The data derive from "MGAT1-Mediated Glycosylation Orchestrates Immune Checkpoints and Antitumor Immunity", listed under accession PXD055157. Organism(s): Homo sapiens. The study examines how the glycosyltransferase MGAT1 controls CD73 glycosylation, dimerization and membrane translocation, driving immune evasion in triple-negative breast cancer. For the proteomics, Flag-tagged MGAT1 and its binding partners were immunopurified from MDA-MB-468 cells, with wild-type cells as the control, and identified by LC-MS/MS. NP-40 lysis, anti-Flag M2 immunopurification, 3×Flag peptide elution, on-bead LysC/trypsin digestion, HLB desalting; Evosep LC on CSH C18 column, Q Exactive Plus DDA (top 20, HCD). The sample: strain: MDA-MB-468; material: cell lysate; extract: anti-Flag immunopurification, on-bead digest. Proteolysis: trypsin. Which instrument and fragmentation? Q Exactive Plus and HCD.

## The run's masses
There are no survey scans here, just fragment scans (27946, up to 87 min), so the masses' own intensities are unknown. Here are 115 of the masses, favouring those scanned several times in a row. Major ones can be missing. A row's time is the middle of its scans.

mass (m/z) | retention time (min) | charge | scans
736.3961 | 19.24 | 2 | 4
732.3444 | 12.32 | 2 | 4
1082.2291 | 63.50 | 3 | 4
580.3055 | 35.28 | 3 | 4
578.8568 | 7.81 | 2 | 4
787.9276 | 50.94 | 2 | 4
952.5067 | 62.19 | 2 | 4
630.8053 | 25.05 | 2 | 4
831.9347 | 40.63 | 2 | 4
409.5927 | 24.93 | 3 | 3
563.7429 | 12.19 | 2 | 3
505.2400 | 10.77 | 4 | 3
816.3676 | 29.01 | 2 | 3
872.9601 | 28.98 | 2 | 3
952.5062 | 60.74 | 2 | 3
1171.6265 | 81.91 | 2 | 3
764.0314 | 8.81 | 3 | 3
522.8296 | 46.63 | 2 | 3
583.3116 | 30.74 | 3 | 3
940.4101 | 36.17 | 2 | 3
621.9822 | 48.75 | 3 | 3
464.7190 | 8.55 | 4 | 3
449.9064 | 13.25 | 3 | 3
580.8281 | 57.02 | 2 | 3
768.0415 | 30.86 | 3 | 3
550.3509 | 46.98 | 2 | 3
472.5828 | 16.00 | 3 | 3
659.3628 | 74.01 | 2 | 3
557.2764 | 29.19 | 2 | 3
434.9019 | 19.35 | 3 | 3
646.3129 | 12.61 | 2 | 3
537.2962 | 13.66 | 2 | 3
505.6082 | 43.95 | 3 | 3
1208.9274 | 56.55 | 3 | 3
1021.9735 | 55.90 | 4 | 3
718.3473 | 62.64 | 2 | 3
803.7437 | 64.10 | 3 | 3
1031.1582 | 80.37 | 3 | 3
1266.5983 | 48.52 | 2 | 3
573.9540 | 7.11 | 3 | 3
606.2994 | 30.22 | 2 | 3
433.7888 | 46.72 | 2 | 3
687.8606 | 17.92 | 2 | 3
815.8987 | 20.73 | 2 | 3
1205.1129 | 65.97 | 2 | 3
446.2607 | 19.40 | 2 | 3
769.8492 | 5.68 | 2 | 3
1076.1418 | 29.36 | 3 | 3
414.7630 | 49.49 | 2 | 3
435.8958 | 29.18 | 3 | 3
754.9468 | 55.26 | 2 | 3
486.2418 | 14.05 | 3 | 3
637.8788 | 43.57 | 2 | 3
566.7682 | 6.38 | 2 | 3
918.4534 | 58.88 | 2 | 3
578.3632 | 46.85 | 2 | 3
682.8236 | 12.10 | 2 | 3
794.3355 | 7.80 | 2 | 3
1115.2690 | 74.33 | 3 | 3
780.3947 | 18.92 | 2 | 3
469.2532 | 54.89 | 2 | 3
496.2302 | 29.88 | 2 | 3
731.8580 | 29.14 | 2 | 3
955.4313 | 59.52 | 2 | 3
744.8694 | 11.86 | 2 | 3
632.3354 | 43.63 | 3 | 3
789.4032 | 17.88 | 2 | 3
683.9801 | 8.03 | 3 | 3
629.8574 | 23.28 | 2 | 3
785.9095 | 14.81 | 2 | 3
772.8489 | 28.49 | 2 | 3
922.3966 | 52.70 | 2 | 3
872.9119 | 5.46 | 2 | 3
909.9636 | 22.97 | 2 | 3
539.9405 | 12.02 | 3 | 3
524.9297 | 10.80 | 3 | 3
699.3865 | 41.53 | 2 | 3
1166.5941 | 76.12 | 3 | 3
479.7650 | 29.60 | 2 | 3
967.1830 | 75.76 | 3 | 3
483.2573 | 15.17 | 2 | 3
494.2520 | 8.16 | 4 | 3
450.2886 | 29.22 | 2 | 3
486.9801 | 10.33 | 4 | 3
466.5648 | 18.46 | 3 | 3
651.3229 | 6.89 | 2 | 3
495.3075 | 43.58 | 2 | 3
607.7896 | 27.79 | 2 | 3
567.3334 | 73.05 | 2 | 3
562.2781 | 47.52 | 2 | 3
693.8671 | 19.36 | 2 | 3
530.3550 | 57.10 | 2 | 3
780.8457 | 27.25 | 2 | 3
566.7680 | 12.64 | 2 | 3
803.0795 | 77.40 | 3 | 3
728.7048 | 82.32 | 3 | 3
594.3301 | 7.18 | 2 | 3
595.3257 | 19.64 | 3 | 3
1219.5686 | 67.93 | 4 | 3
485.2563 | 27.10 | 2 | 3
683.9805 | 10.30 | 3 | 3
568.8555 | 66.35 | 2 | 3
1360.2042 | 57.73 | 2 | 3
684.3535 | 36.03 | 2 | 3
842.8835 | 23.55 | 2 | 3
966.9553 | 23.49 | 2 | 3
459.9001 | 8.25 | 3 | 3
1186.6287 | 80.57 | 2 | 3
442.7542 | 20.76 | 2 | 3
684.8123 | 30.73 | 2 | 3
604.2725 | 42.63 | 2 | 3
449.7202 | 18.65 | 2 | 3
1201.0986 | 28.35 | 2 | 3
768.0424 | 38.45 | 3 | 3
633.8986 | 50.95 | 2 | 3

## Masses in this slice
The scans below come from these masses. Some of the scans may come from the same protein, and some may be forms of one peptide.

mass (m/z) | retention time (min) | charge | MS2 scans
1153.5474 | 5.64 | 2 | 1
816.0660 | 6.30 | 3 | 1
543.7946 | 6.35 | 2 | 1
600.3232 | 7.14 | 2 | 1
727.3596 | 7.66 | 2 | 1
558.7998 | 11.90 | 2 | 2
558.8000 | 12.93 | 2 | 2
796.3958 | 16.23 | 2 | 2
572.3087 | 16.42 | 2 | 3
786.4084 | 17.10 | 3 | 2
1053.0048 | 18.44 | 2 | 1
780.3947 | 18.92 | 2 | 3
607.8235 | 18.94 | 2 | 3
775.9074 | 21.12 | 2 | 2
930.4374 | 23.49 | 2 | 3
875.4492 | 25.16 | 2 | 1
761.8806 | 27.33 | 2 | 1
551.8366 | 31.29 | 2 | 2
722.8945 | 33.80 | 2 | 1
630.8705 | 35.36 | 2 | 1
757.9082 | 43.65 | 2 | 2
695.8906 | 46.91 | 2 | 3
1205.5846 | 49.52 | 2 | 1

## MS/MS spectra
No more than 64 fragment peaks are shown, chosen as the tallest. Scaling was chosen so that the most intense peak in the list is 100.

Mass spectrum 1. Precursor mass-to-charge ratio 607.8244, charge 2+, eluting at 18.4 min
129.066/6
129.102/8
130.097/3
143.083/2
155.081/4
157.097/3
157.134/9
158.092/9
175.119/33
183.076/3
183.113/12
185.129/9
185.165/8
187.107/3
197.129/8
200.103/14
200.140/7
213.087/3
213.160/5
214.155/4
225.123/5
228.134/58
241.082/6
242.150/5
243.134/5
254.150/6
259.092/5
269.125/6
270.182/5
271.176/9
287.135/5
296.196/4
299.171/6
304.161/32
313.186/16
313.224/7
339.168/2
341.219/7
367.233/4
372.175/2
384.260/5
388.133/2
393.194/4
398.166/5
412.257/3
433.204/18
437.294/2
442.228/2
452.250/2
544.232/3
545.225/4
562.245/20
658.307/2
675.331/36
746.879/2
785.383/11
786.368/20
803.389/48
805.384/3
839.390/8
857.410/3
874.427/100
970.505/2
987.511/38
Putative peptide: AGVLAQLEEER
ID confidence: almost certain, 99%
Explained peaks: 175.119 y1, 304.161 y2, 433.204 y3, 562.245 y4, 675.331 y5, 803.389 y6, 874.427 y7, 987.511 y8, 129.066 b2, 228.134 b3, 341.219 b4, 412.257 b5, 158.092 y1-NH3, 287.135 y2-NH3, 544.232 y4-H2O, 545.225 y4-NH3, 658.307 y5-NH3, 785.383 y6-H2O, 786.368 y6-NH3, 393.194 y6-H2O^2, 200.140 a3, 313.224 a4, 384.260 a5, 129.102 int(GV-CO), 157.097 int(GV), 157.134 int(LA-CO), 185.129 int(LA), 185.165 int(VL-CO), 200.103 int(AQ), 213.160 int(VL), 214.155 int(QL-CO), 225.123 int(LE-H2O), 241.082 int(EE-H2O), 242.150 int(QL), 243.134 int(LE), 259.092 int(EE), 270.182 int(GVL), 313.186 int(LAQ), 372.175 int(LEE), 388.133 int(EEE), 442.228 int(AQLE)

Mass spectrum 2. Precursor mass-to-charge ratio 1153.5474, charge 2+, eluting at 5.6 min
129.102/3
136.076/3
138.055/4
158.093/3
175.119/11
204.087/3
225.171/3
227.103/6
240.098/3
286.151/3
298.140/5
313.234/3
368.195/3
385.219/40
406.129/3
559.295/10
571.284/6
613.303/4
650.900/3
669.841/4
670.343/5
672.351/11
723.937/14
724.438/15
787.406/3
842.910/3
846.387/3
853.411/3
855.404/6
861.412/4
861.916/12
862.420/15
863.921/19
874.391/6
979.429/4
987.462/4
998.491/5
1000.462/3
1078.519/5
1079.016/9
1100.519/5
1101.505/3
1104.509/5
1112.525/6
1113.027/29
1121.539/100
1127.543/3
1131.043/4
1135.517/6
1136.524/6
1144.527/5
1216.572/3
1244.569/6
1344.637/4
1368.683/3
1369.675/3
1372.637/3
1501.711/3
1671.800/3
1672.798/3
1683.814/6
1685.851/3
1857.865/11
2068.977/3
Putative peptide: RLDGESSELQEQM[+15.9949]VEQQQR
ID confidence: highly likely, 90%
Explained peaks: 175.119 y1, 559.295 y4, 787.406 y6, 385.219 b3, 571.284 b5, 874.391 b8, 1244.569 b11, 1372.637 b12, 158.093 y1-NH3, 286.151 y2-NH3, 1127.543 y9-CH4SO, 1368.683 y11-CH4SO, 1671.800 y14-CH4SO, 1857.865 y16-CH4SO, 368.195 b3-NH3, 1344.637 a12, 1121.539 precursor-CH4SO^2, 1144.527 precursor-H2O^2, 1369.675 y11-CH4SO+i, 1672.798 y14-CH4SO+i

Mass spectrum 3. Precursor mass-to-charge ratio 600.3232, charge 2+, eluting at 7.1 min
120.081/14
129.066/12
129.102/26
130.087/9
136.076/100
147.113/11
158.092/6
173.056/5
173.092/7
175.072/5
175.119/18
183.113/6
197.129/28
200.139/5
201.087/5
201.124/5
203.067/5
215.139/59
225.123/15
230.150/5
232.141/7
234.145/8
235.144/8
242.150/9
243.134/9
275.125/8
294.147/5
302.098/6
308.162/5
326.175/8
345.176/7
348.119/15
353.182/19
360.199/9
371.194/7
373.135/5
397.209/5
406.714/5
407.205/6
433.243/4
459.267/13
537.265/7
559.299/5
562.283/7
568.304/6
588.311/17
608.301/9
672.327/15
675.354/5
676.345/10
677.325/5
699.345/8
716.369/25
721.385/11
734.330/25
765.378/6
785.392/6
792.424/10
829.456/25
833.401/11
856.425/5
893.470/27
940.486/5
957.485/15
Putative peptide: ELQLQEVQGR
ID confidence: almost certain, 99%
Explained peaks: 175.119 y1, 232.141 y2, 360.199 y3, 459.267 y4, 588.311 y5, 716.369 y6, 829.456 y7, 243.134 b2, 371.194 b3, 158.092 y1-NH3, 699.345 y6-NH3, 406.714 y7-NH3^2, 940.486 y8-NH3, 225.123 b2-H2O, 353.182 b3-H2O, 215.139 a2

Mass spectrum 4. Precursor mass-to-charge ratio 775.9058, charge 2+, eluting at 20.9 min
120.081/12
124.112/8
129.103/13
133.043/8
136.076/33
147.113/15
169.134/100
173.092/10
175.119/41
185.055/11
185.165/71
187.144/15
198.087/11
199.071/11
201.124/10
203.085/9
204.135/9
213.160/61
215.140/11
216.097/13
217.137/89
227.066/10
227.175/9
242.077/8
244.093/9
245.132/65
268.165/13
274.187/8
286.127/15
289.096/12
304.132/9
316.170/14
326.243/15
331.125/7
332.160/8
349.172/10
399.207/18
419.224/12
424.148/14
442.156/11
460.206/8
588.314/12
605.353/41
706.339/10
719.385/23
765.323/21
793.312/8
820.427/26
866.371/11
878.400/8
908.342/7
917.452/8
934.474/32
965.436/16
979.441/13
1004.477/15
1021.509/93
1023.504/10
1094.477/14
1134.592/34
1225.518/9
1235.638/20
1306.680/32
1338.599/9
Putative peptide: LMATLSNTNPSFVR
ID confidence: almost certain, 99%
Explained peaks: 175.119 y1, 274.187 y2, 719.385 y6, 820.427 y7, 934.474 y8, 1021.509 y9, 1134.592 y10, 1235.638 y11, 1306.680 y12, 245.132 b2, 316.170 b3, 588.314 y5-NH3, 917.452 y8-NH3, 1004.477 y9-NH3, 399.207 b4-H2O, 217.137 a2, 173.092 int(AT), 187.144 int(TL-CO), 198.087 int(NT-H2O), 201.124 int(LS), 203.085 int(MA), 215.140 int(TL), 216.097 int(NT), 304.132 int(MAT), 332.160 int(PSF), 120.081 imm. F
Looks chimeric with: VILMESLC[+57.0215]QQSDK (2+, m/z 775.89): 147.113 y1, 213.160 b2, 326.243 b3, 349.172 y3, 765.323 y6, 878.400 y7, 965.436 y8, 1094.477 y9, 1225.518 y10, 1338.599 y11

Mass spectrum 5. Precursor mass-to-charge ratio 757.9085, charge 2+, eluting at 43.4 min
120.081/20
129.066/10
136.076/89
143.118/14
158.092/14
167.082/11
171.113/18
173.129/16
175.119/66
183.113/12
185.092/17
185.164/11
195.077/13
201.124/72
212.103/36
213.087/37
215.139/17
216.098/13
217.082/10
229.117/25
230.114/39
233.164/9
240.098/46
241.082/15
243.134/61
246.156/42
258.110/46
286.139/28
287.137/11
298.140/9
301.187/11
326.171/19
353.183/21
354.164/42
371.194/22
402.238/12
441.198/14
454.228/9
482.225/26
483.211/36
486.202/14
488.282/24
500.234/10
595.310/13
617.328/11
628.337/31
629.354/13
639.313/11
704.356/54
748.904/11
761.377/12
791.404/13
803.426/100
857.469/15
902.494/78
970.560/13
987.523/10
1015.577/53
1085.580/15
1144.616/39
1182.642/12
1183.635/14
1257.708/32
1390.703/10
Putative peptide: QELELVVSELEAR
ID confidence: almost certain, 99%
Explained peaks: 175.119 y1, 246.156 y2, 488.282 y4, 617.328 y5, 704.356 y6, 803.426 y7, 902.494 y8, 1015.577 y9, 1144.616 y10, 1257.708 y11, 629.354 y11^2, 258.110 b2, 371.194 b3, 500.234 b4, 158.092 y1-NH3, 240.098 b2-H2O, 241.082 b2-NH3, 353.183 b3-H2O, 354.164 b3-NH3, 482.225 b4-H2O, 483.211 b4-NH3, 595.310 b5-H2O, 230.114 a2, 748.904 precursor-H2O^2, 215.139 int(EL-CO), 217.082 int(SE), 243.134 int(EL)

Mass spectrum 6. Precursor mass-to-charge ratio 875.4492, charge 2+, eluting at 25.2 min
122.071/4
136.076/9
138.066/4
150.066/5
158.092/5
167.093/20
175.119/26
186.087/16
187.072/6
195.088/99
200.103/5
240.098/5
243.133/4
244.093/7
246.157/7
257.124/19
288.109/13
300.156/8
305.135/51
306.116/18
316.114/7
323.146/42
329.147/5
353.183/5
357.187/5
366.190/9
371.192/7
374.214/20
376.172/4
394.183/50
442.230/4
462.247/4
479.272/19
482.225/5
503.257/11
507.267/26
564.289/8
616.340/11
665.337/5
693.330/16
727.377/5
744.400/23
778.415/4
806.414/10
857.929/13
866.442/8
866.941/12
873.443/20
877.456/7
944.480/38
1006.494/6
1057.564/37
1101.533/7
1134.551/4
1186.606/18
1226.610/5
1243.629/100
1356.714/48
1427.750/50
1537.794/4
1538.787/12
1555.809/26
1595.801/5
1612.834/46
Putative peptide: HGQALGELAEQLEQAR
ID confidence: almost certain, 99%
Explained peaks: 175.119 y1, 246.157 y2, 374.214 y3, 503.257 y4, 616.340 y5, 744.400 y6, 873.443 y7, 944.480 y8, 1057.564 y9, 1186.606 y10, 1243.629 y11, 1356.714 y12, 1427.750 y13, 1555.809 y14, 778.415 y14^2, 1612.834 y15, 195.088 b2, 323.146 b3, 394.183 b4, 507.267 b5, 564.289 b6, 693.330 b7, 806.414 b8, 877.456 b9, 1006.494 b10, 1134.551 b11, 158.092 y1-NH3, 357.187 y3-NH3, 727.377 y6-NH3, 1226.610 y11-NH3, 1537.794 y14-H2O, 1538.787 y14-NH3, 1595.801 y15-NH3, 305.135 b3-H2O, 306.116 b3-NH3, 376.172 b4-H2O, 167.093 a2, 366.190 a4, 479.272 a5, 665.337 a7, 866.442 precursor-H2O^2, 866.941 precursor-NH3^2, 186.087 int(GQ), 187.072 int(GE), 200.103 int(QA), 243.133 int(EL), 257.124 int(GQA), 300.156 int(LGE), 329.147 int(AEQ), 353.183 int(EQL-H2O), 371.192 int(EQL), 442.230 int(LAEQ)

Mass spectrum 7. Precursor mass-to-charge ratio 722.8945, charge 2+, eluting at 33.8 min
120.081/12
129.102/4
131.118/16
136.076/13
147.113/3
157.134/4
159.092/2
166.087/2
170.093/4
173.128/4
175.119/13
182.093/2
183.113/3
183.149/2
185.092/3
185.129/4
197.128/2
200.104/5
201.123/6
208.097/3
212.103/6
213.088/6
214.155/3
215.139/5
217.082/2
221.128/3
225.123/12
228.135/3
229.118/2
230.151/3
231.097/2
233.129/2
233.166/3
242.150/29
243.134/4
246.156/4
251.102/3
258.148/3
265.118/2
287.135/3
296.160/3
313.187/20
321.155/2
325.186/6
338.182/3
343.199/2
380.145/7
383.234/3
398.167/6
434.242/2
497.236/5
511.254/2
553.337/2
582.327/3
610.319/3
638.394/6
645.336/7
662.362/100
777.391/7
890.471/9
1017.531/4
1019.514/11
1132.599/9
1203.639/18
Putative peptide: IQALELDPNLYR
ID confidence: almost certain, 99%
Explained peaks: 175.119 y1, 338.182 y2, 662.362 y5, 777.391 y6, 890.471 y7, 1019.514 y8, 1132.599 y9, 1203.639 y10, 242.150 b2, 313.187 b3, 321.155 y2-NH3, 434.242 y3-NH3, 645.336 y5-NH3, 225.123 b2-NH3, 296.160 b3-NH3, 214.155 a2, 157.134 int(AL-CO), 185.092 int(DP-CO), 185.129 int(AL), 200.104 int(QA), 201.123 int(LD-CO), 212.103 int(PN), 213.088 int(DP), 215.139 int(LE-CO), 228.135 int(NL), 229.118 int(LD), 243.134 int(LE), 325.186 int(PNL), 136.076 imm. Y

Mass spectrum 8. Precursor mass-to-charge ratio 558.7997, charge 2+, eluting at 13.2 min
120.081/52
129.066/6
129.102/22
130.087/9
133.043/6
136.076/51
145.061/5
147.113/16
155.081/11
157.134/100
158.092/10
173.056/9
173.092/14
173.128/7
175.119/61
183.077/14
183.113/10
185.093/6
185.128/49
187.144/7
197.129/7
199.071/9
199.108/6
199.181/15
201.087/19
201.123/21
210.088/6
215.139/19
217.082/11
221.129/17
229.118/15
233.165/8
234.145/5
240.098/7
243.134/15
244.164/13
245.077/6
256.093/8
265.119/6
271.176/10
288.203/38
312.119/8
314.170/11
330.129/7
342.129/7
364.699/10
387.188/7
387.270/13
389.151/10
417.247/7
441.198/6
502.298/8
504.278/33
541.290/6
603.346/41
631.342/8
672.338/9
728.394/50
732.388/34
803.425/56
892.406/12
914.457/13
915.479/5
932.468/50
Putative peptide: ALEAEVSELR
ID confidence: almost certain, 99%
Explained peaks: 175.119 y1, 288.203 y2, 417.247 y3, 504.278 y4, 603.346 y5, 732.388 y6, 803.425 y7, 932.468 y8, 185.128 b2, 314.170 b3, 158.092 y1-NH3, 271.176 y2-NH3, 914.457 y8-H2O, 157.134 a2, 173.092 int(EA-CO), 183.077 int(EA-H2O), 199.071 int(SE-H2O), 201.087 int(EA), 201.123 int(EV-CO), 215.139 int(LE-CO), 217.082 int(SE), 229.118 int(EV), 243.134 int(LE), 312.119 int(EAE-H2O), 330.129 int(EAE), 387.188 int(AEVS)

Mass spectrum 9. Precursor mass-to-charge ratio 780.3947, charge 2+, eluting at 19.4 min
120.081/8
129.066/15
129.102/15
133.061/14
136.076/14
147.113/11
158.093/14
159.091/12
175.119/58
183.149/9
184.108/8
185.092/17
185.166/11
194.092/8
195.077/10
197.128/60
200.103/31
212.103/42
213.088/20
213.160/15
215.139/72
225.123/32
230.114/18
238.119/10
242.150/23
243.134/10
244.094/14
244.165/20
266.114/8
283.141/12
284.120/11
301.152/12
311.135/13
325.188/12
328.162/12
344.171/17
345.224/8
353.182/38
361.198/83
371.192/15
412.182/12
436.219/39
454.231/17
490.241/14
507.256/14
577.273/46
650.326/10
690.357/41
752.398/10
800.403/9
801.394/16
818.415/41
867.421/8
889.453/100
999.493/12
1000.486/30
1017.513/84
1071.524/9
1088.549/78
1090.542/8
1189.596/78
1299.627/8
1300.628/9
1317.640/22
Putative peptide: ELQTAQAQLSEWR
ID confidence: almost certain, 99%
Explained peaks: 175.119 y1, 361.198 y2, 490.241 y3, 577.273 y4, 690.357 y5, 818.415 y6, 889.453 y7, 1017.513 y8, 1088.549 y9, 1189.596 y10, 243.134 b2, 371.192 b3, 158.093 y1-NH3, 344.171 y2-NH3, 800.403 y6-H2O, 801.394 y6-NH3, 999.493 y8-H2O, 1000.486 y8-NH3, 1071.524 y9-NH3, 1300.628 y11-NH3, 650.326 y11-H2O^2, 225.123 b2-H2O, 353.182 b3-H2O, 454.231 b4-H2O, 215.139 a2, 200.103 int(AQ), 212.103 int(QT-H2O), 230.114 int(QT), 242.150 int(LQ), 283.141 int(QTA-H2O), 301.152 int(QTA), 328.162 int(QAQ), 159.091 imm. W

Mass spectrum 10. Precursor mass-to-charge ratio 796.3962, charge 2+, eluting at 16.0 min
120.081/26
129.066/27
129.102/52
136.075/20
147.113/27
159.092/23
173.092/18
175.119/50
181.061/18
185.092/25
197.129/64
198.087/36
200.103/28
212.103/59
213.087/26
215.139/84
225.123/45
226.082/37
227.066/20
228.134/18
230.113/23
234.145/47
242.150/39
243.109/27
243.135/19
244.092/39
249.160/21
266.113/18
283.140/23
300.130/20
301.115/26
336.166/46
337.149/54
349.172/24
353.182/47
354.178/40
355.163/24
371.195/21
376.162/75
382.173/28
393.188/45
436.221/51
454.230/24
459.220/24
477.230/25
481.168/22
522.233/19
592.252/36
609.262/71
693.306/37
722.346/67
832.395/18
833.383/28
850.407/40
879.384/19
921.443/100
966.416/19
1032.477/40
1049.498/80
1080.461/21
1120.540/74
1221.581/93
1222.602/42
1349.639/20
Relative to scan 9, the neutral mass is about 32.00 Da heavier. Shared peaks include that scan's b2, b3 and y1. Moved by the same mass: that scan's y3 to 522.233, y4 to 609.262, y5 to 722.346, y6 to 850.407, y7 to 921.443.
Putative peptide: ELQTAQAQLSEW[+31.9898]R
ID confidence: highly likely, 90%
Explained peaks: 175.119 y1, 393.188 y2, 522.233 y3, 609.262 y4, 722.346 y5, 850.407 y6, 921.443 y7, 1049.498 y8, 1120.540 y9, 1221.581 y10, 1349.639 y11, 243.135 b2, 371.195 b3, 376.162 y2-NH3, 832.395 y6-H2O, 833.383 y6-NH3, 1032.477 y8-NH3, 225.123 b2-H2O, 353.182 b3-H2O, 454.230 b4-H2O, 215.139 a2, 173.092 int(TA), 200.103 int(AQ), 212.103 int(QT-H2O), 230.113 int(QT), 242.150 int(LQ), 159.092 imm. W

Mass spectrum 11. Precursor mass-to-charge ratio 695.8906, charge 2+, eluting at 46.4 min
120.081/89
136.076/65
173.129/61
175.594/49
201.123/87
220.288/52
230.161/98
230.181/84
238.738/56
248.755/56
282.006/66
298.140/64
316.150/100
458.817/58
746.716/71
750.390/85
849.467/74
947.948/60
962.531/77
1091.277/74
Putative peptide: VTDIIVSFQAAAR
ID confidence: highly likely, 90%
Explained peaks: 750.390 y7, 849.467 y8, 962.531 y9, 201.123 b2, 316.150 b3, 298.140 b3-H2O, 173.129 a2, 120.081 imm. F

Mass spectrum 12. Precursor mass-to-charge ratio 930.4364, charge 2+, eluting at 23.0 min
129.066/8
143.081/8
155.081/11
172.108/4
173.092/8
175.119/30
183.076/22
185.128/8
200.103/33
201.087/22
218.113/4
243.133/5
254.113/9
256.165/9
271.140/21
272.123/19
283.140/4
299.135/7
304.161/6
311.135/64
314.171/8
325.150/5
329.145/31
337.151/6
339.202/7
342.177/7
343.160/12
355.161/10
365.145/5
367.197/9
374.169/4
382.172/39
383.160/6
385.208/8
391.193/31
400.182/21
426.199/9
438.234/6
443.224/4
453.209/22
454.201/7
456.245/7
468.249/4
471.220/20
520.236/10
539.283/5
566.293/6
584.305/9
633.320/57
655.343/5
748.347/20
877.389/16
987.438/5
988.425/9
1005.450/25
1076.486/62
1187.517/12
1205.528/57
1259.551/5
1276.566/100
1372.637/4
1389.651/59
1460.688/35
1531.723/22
Putative peptide: EAQAALAEAQEDLESER
ID confidence: almost certain, 99%
Explained peaks: 175.119 y1, 304.161 y2, 391.193 y3, 520.236 y4, 633.320 y5, 748.347 y6, 877.389 y7, 1005.450 y8, 1076.486 y9, 1205.528 y10, 1276.566 y11, 1389.651 y12, 1460.688 y13, 1531.723 y14, 201.087 b2, 329.145 b3, 400.182 b4, 471.220 b5, 584.305 b6, 655.343 b7, 374.169 y3-NH3, 987.438 y8-H2O, 988.425 y8-NH3, 1187.517 y10-H2O, 183.076 b2-H2O, 311.135 b3-H2O, 382.172 b4-H2O, 383.160 b4-NH3, 453.209 b5-H2O, 566.293 b6-H2O, 173.092 a2, 443.224 a5, 143.081 int(AA), 172.108 int(AQ-CO), 185.128 int(AL), 200.103 int(AQ), 243.133 int(LE), 254.113 int(AEA-H2O), 256.165 int(AAL), 271.140 int(AQA), 272.123 int(AEA), 314.171 int(LAE), 342.177 int(AQAA), 385.208 int(ALAE)

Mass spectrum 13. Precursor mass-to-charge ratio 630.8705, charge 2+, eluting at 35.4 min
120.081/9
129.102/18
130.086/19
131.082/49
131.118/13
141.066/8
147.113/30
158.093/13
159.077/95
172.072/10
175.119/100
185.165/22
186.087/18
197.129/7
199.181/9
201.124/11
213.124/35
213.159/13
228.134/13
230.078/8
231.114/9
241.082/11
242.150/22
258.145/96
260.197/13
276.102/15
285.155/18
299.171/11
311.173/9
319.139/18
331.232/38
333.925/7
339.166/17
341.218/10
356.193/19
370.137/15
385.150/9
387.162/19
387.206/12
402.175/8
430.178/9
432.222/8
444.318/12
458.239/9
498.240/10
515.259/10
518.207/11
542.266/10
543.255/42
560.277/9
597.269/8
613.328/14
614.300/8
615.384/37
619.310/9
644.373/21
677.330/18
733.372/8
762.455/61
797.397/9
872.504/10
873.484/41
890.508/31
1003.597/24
Putative peptide: SAVLQFGNIALK
ID confidence: almost certain, 99%
Explained peaks: 147.113 y1, 260.197 y2, 331.232 y3, 444.318 y4, 615.384 y6, 762.455 y7, 890.508 y8, 1003.597 y9, 159.077 b2, 258.145 b3, 129.102 y1-H2O, 130.086 y1-NH3, 873.484 y8-NH3, 141.066 b2-H2O, 131.082 a2, 172.072 int(GN), 185.165 int(VL-CO), 213.159 int(VL), 228.134 int(NI), 242.150 int(LQ), 285.155 int(GNI), 299.171 int(NIA), 319.139 int(FGN), 341.218 int(VLQ), 356.193 int(GNIA), 432.222 int(FGNI), 120.081 imm. F

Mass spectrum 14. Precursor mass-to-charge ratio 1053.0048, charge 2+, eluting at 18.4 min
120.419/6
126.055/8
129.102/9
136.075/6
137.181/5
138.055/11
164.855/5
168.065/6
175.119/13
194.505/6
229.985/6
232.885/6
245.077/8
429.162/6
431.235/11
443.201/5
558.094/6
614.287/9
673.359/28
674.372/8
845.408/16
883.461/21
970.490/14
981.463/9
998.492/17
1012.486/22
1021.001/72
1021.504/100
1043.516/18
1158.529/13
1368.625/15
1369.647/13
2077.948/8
Putative peptide: RLQQELDDATM[+15.9949]DLEQQR
ID confidence: highly likely, 90%
Explained peaks: 175.119 y1, 431.235 y3, 673.359 y5, 883.461 b7, 998.492 b8, 1043.516 y9-CH4SO, 1158.529 y10-CH4SO, 981.463 b8-NH3, 970.490 a8, 1021.001 precursor-CH4SO^2, 1021.504 precursor-CH4SO^2+i

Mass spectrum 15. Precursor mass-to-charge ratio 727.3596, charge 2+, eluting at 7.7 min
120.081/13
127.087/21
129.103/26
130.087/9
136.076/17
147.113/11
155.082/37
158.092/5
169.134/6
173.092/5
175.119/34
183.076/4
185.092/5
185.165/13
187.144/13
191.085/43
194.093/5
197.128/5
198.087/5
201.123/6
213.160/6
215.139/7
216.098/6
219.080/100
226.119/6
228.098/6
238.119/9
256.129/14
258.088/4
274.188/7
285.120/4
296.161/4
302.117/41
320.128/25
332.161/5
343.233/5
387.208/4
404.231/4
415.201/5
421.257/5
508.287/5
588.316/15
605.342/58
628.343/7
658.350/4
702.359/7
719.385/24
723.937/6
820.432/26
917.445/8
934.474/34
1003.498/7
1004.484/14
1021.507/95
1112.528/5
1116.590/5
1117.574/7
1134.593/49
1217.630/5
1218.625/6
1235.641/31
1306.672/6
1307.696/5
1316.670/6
Against scan 4, the neutral mass is about 97.09 Da lighter. The peaks in common include scan 4's y2, y6, y7, y8, y9, y10, y11 and y12. Moved by the same mass: that scan's b3 to 219.080 (b2 here).
Putative peptide: M[+15.9949]ATLSNTNPSFVR
ID confidence: almost certain, 99%
Explained peaks: 175.119 y1, 274.188 y2, 421.257 y3, 508.287 y4, 605.342 y5, 719.385 y6, 820.432 y7, 934.474 y8, 1021.507 y9, 1134.593 y10, 1235.641 y11, 1306.672 y12, 219.080 b2, 320.128 b3, 158.092 y1-NH3, 404.231 y3-NH3, 588.316 y5-NH3, 702.359 y6-NH3, 917.445 y8-NH3, 1003.498 y9-H2O, 1004.484 y9-NH3, 1116.590 y10-H2O, 1117.574 y10-NH3, 1217.630 y11-H2O, 155.082 b2-CH4SO, 256.129 b3-CH4SO, 302.117 b3-H2O, 415.201 b4-H2O, 191.085 a2, 173.092 int(AT), 185.092 int(PS), 187.144 int(TL-CO), 197.128 int(TL-H2O), 198.087 int(NT-H2O), 201.123 int(LS), 215.139 int(TL), 216.098 int(NT), 332.161 int(PSF), 120.081 imm. F, 1218.625 y11-H2O+i

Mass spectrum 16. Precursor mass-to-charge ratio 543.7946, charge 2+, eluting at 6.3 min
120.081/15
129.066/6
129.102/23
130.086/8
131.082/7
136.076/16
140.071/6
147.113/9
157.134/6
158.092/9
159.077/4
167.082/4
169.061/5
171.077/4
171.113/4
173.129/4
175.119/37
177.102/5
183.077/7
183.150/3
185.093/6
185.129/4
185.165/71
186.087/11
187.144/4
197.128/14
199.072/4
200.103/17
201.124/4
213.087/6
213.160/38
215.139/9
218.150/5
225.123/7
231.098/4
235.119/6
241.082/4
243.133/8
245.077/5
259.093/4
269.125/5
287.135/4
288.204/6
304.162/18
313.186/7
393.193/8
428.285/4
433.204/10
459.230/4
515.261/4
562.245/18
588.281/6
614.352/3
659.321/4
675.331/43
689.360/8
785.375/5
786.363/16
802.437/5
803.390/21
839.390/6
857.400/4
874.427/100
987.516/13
Relative to scan 1, the neutral mass is about 128.06 Da lighter. Shared peaks include that scan's y1, y2, y3, y4, y5, y6, y7 and y8. Moved by the same mass: that scan's b4 to 213.160 (b2 here).
Putative peptide: VLAQLEEER
ID confidence: almost certain, 99%
Explained peaks: 175.119 y1, 304.162 y2, 433.204 y3, 562.245 y4, 675.331 y5, 803.390 y6, 874.427 y7, 987.516 y8, 213.160 b2, 158.092 y1-NH3, 287.135 y2-NH3, 785.375 y6-H2O, 786.363 y6-NH3, 393.193 y6-H2O^2, 857.400 y7-NH3, 185.165 a2, 157.134 int(LA-CO), 185.129 int(LA), 200.103 int(AQ), 215.139 int(LE-CO), 225.123 int(LE-H2O), 231.098 int(EE-CO), 241.082 int(EE-H2O), 243.133 int(LE), 259.093 int(EE), 313.186 int(LAQ)

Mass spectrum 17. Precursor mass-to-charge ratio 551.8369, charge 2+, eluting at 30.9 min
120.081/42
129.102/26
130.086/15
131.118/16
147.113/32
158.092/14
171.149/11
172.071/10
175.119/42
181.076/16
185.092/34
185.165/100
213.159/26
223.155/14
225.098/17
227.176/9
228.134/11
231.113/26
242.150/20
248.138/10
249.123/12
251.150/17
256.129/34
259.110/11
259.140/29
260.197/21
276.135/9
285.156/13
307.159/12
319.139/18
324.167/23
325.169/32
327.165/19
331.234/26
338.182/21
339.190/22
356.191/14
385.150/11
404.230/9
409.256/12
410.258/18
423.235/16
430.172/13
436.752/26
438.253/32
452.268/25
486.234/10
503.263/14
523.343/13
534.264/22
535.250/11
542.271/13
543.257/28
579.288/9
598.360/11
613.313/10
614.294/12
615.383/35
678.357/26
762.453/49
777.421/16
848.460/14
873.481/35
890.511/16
Against scan 13, this peptide measures about 158.07 Da lighter. The peaks in common include that scan's y1, y2, y3, y6, y7 and y8.
Putative peptide: VLQFGNIALK
ID confidence: almost certain, 99%
Explained peaks: 147.113 y1, 260.197 y2, 331.234 y3, 615.383 y6, 762.453 y7, 890.511 y8, 213.159 b2, 129.102 y1-H2O, 130.086 y1-NH3, 598.360 y6-NH3, 873.481 y8-NH3, 185.165 a2, 285.156 int(GNI), 319.139 int(FGN), 356.191 int(GNIA), 120.081 imm. F

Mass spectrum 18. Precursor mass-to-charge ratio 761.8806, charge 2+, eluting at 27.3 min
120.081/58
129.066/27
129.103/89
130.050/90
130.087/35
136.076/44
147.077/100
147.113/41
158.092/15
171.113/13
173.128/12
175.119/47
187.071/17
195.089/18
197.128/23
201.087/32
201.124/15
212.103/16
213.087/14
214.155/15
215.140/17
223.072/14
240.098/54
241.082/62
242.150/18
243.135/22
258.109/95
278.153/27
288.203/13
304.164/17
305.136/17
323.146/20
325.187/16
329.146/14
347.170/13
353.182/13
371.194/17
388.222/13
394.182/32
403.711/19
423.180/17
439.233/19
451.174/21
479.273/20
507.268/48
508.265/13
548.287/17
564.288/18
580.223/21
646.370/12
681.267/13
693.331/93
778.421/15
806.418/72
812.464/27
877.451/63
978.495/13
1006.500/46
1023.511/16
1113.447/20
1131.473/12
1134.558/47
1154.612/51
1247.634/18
Compared with scan 6, this peptide measures about 227.14 Da lighter. Recurring here: that scan's b4, b5, b6, b7, b8, b9, b10 and b11. Shifted by that mass: scan 6's y3 to 147.077 (y1 here).
Putative peptide: HGQALGELAEQLEQ
ID confidence: almost certain, 99%
Explained peaks: 147.077 y1, 195.089 b2, 323.146 b3, 394.182 b4, 507.268 b5, 564.288 b6, 693.331 b7, 347.170 b7^2, 806.418 b8, 403.711 b8^2, 877.451 b9, 439.233 b9^2, 1006.500 b10, 1134.558 b11, 1247.634 b12, 129.066 y1-H2O, 130.050 y1-NH3, 258.109 y2-H2O, 371.194 y3-H2O, 305.136 b3-H2O, 479.273 a5, 778.421 a8, 978.495 a10, 171.113 int(LG), 187.071 int(GE), 201.087 int(AE), 214.155 int(QL-CO), 215.140 int(EL-CO), 242.150 int(QL), 243.135 int(EL), 329.146 int(AEQ)

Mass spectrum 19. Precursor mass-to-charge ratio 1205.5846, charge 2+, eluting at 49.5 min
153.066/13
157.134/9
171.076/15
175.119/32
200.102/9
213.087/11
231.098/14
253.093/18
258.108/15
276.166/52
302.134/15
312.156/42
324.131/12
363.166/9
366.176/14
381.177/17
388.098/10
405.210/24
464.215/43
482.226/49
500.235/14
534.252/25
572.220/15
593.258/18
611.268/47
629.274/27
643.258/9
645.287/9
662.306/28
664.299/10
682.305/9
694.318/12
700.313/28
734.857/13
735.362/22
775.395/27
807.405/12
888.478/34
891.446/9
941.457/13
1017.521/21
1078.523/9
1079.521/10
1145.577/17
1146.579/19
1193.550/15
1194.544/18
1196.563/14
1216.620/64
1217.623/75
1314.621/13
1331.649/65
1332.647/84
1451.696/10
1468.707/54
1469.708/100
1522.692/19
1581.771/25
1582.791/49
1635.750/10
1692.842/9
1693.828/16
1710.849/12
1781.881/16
Putative peptide: ELSSTEAQ[-17.0265]LHDAQELLQEETR
ID confidence: about even, 40%
Explained peaks: 175.119 y1, 276.166 y2, 405.210 y3, 534.252 y4, 662.306 y5, 775.395 y6, 888.478 y7, 1017.521 y8, 1145.577 y9, 1216.620 y10, 1331.649 y11, 1468.707 y12, 734.857 y12^2, 1581.771 y13, 1692.842 y14, 1194.544 b11, 1635.750 b15, 645.287 y5-NH3, 1314.621 y11-NH3, 1451.696 y12-NH3, 312.156 b3-H2O, 500.235 b5-H2O, 629.274 b6-H2O, 700.313 b7-H2O, 1196.563 precursor-H2O^2, 200.102 int(AQ), 213.087 int(TE-H2O), 231.098 int(TE), 253.093 int(HD), 258.108 int(QE), 302.134 int(TEA), 324.131 int(HDA), 366.176 int(LHD), 735.362 y12^2+i, 1146.579 y9+i, 1217.623 y10+i, 1332.647 y11+i

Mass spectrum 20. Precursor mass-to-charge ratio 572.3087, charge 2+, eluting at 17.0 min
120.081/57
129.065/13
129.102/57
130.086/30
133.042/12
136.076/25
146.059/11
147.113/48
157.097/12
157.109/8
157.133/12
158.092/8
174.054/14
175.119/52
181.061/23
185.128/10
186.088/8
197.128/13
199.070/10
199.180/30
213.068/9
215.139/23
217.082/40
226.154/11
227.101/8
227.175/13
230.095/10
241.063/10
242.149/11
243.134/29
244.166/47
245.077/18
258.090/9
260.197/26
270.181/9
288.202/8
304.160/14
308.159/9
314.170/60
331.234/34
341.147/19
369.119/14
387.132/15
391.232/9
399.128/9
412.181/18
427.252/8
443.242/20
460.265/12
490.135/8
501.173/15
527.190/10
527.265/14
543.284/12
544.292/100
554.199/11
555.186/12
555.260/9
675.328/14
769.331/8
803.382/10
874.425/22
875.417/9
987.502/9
Against scan 16, this peptide measures about 57.03 Da heavier. The peaks in common include scan 16's y1, y2, y5, y6, y7 and y8. Moved by the same mass: that scan's b2 to 270.181 (b3 here).
Putative peptide: GVLAQLEEER
ID confidence: almost certain, 99%
Explained peaks: 175.119 y1, 304.160 y2, 675.328 y5, 803.382 y6, 874.425 y7, 987.502 y8, 157.097 b2, 270.181 b3, 157.109 y1-H2O, 158.092 y1-NH3, 129.102 a2

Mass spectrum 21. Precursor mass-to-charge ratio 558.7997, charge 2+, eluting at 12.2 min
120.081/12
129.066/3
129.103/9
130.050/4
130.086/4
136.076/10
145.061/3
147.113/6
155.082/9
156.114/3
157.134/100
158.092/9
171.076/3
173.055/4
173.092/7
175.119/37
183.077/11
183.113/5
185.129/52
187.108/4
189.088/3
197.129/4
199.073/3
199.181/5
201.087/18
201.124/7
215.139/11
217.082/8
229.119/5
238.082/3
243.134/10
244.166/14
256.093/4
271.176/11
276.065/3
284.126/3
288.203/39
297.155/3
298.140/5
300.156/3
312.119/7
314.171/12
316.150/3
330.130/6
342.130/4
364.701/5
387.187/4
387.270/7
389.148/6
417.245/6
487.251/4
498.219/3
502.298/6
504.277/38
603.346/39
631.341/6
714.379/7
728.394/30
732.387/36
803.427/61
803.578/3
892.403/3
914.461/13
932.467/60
The same precursor as scan 8. Recurring here: that scan's y1, y2, y3, y4, y5, y6, y7 and y8.
Putative peptide: ALEAEVSELR
ID confidence: almost certain, 99%
Explained peaks: 175.119 y1, 288.203 y2, 417.245 y3, 504.277 y4, 603.346 y5, 732.387 y6, 803.427 y7, 932.467 y8, 185.129 b2, 314.171 b3, 158.092 y1-NH3, 271.176 y2-NH3, 487.251 y4-NH3, 714.379 y6-H2O, 914.461 y8-H2O, 157.134 a2, 173.092 int(EA-CO), 183.077 int(EA-H2O), 187.108 int(VS), 189.088 int(SE-CO), 199.073 int(SE-H2O), 201.087 int(EA), 201.124 int(EV-CO), 215.139 int(LE-CO), 217.082 int(SE), 229.119 int(EV), 243.134 int(LE), 298.140 int(EVS-H2O), 300.156 int(AEV), 312.119 int(EAE-H2O), 316.150 int(EVS), 330.130 int(EAE), 387.187 int(AEVS)

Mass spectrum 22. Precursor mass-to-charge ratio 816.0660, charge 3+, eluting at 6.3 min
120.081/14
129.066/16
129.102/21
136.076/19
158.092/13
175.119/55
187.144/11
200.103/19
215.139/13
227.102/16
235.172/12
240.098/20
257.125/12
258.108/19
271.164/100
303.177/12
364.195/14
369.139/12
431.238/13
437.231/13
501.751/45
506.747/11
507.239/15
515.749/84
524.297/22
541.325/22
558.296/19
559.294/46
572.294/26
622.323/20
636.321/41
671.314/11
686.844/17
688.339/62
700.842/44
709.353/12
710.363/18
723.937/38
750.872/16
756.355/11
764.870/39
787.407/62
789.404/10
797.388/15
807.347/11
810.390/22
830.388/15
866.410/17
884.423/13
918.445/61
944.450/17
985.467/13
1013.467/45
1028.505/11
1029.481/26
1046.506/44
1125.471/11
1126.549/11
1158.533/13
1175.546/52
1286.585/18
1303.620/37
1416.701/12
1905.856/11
Relative to scan 2, the neutral mass is about 140.10 Da heavier. Recurring here: scan 2's y1, y4 and y6.
Putative peptide: RRLDGESSELQEQMVEQQQR
ID confidence: almost certain, 99%
Explained peaks: 175.119 y1, 303.177 y2, 431.238 y3, 559.294 y4, 688.339 y5, 787.407 y6, 918.445 y7, 1046.506 y8, 1175.546 y9, 1416.701 y11, 1905.856 y16, 541.325 b4, 271.164 b4^2, 364.195 b6^2, 515.749 b9^2, 572.294 b10^2, 636.321 b11^2, 700.842 b12^2, 764.870 b13^2, 830.388 b14^2, 944.450 b16^2, 158.092 y1-NH3, 671.314 y5-NH3, 1028.505 y8-H2O, 1029.481 y8-NH3, 1286.585 y10-NH3, 524.297 b4-NH3, 710.363 b6-NH3, 797.388 b7-NH3, 884.423 b8-NH3, 1013.467 b9-NH3, 506.747 b9-H2O^2, 507.239 b9-NH3^2, 1126.549 b10-NH3, 756.355 b13-NH3^2, 810.390 precursor-NH3^3, 240.098 int(QE-H2O), 257.125 int(QQ), 258.108 int(QE)

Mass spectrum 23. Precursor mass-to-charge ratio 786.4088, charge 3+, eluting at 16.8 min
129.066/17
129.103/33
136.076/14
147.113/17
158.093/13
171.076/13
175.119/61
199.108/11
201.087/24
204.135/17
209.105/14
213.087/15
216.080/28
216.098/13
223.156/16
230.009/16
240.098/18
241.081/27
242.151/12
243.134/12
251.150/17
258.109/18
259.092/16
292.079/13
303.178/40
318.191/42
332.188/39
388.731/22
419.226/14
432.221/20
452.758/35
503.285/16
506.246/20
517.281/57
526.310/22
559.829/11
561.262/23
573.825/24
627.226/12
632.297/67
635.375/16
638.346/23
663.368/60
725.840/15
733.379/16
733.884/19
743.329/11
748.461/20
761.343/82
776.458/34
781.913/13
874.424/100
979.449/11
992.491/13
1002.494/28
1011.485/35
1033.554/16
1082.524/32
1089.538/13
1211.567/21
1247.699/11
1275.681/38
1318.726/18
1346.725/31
Putative peptide: RLQQHIQELEAHLEAEEGAR
ID confidence: almost certain, 99%
Explained peaks: 175.119 y1, 303.178 y3, 432.221 y4, 561.262 y5, 632.297 y6, 761.343 y7, 874.424 y8, 1011.485 y9, 506.246 y9^2, 1082.524 y10, 1211.567 y11, 526.310 b4, 663.368 b5, 332.188 b5^2, 776.458 b6, 388.731 b6^2, 452.758 b7^2, 1033.554 b8, 517.281 b8^2, 573.825 b9^2, 1275.681 b10, 638.346 b10^2, 1346.725 b11, 158.093 y1-NH3, 743.329 y7-H2O, 733.884 b12-NH3^2, 635.375 a5, 748.461 a6, 1318.726 a11, 129.066 int(GA), 201.087 int(EA), 209.105 int(AH), 223.156 int(HI-CO), 240.098 int(QE-H2O), 241.081 int(EE-H2O), 242.151 int(LQ), 243.134 int(EL), 251.150 int(HI), 258.109 int(QE), 259.092 int(EE)

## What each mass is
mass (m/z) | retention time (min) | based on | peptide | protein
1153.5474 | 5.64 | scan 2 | RLDGESSELQEQM[+15.9949]VEQQQR | MYH14
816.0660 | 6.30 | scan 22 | RRLDGESSELQEQMVEQQQR | MYH14
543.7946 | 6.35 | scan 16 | VLAQLEEER | MYH14
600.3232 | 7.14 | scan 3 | ELQLQEVQGR | MYH14
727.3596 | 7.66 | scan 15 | M[+15.9949]ATLSNTNPSFVR | MYH14
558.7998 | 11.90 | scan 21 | ALEAEVSELR | MYH14
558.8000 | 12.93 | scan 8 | ALEAEVSELR | MYH14
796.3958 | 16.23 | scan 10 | ELQTAQAQLSEW[+31.9898]R | MYH14
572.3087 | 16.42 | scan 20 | GVLAQLEEER | MYH14
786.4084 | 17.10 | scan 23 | RLQQHIQELEAHLEAEEGAR | MYH14
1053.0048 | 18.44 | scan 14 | RLQQELDDATM[+15.9949]DLEQQR | MYH14
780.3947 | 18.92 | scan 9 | ELQTAQAQLSEWR | MYH14
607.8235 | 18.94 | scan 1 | AGVLAQLEEER | MYH14
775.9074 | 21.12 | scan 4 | LMATLSNTNPSFVR | MYH14
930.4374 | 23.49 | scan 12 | EAQAALAEAQEDLESER | MYH14
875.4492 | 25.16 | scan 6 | HGQALGELAEQLEQAR | MYH14
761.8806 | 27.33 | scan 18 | HGQALGELAEQLEQ | MYH14
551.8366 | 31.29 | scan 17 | VLQFGNIALK | MYH14
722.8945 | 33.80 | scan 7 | IQALELDPNLYR | MYH14
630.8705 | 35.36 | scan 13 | SAVLQFGNIALK | MYH14
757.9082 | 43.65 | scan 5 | QELELVVSELEAR | MYH14
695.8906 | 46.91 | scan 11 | VTDIIVSFQAAAR | MYH14
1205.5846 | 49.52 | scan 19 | ELSSTEAQ[-17.0265]LHDAQELLQEETR (only a guess) | MYH14, if the peptide is right

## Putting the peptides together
- Scans 1, 2, 3, 4, 5, 6, 7, 8, 9, 10, 11, 12, 13, 14, 15, 16, 17, 18, 20, 21, 22 and 23: 20 peptides of Myosin-14 (MYH14, Q7Z406). These scans cover residues 370-381, 681-694, 768-779, 789-799, 803-815, 935-947, 964-983, 1075-1094, 1132-1148, 1218-1233, 1245-1254, 1275-1284, 1382-1394 and 1441-1457 of its 1995 residues. Scan 19 may belong here too.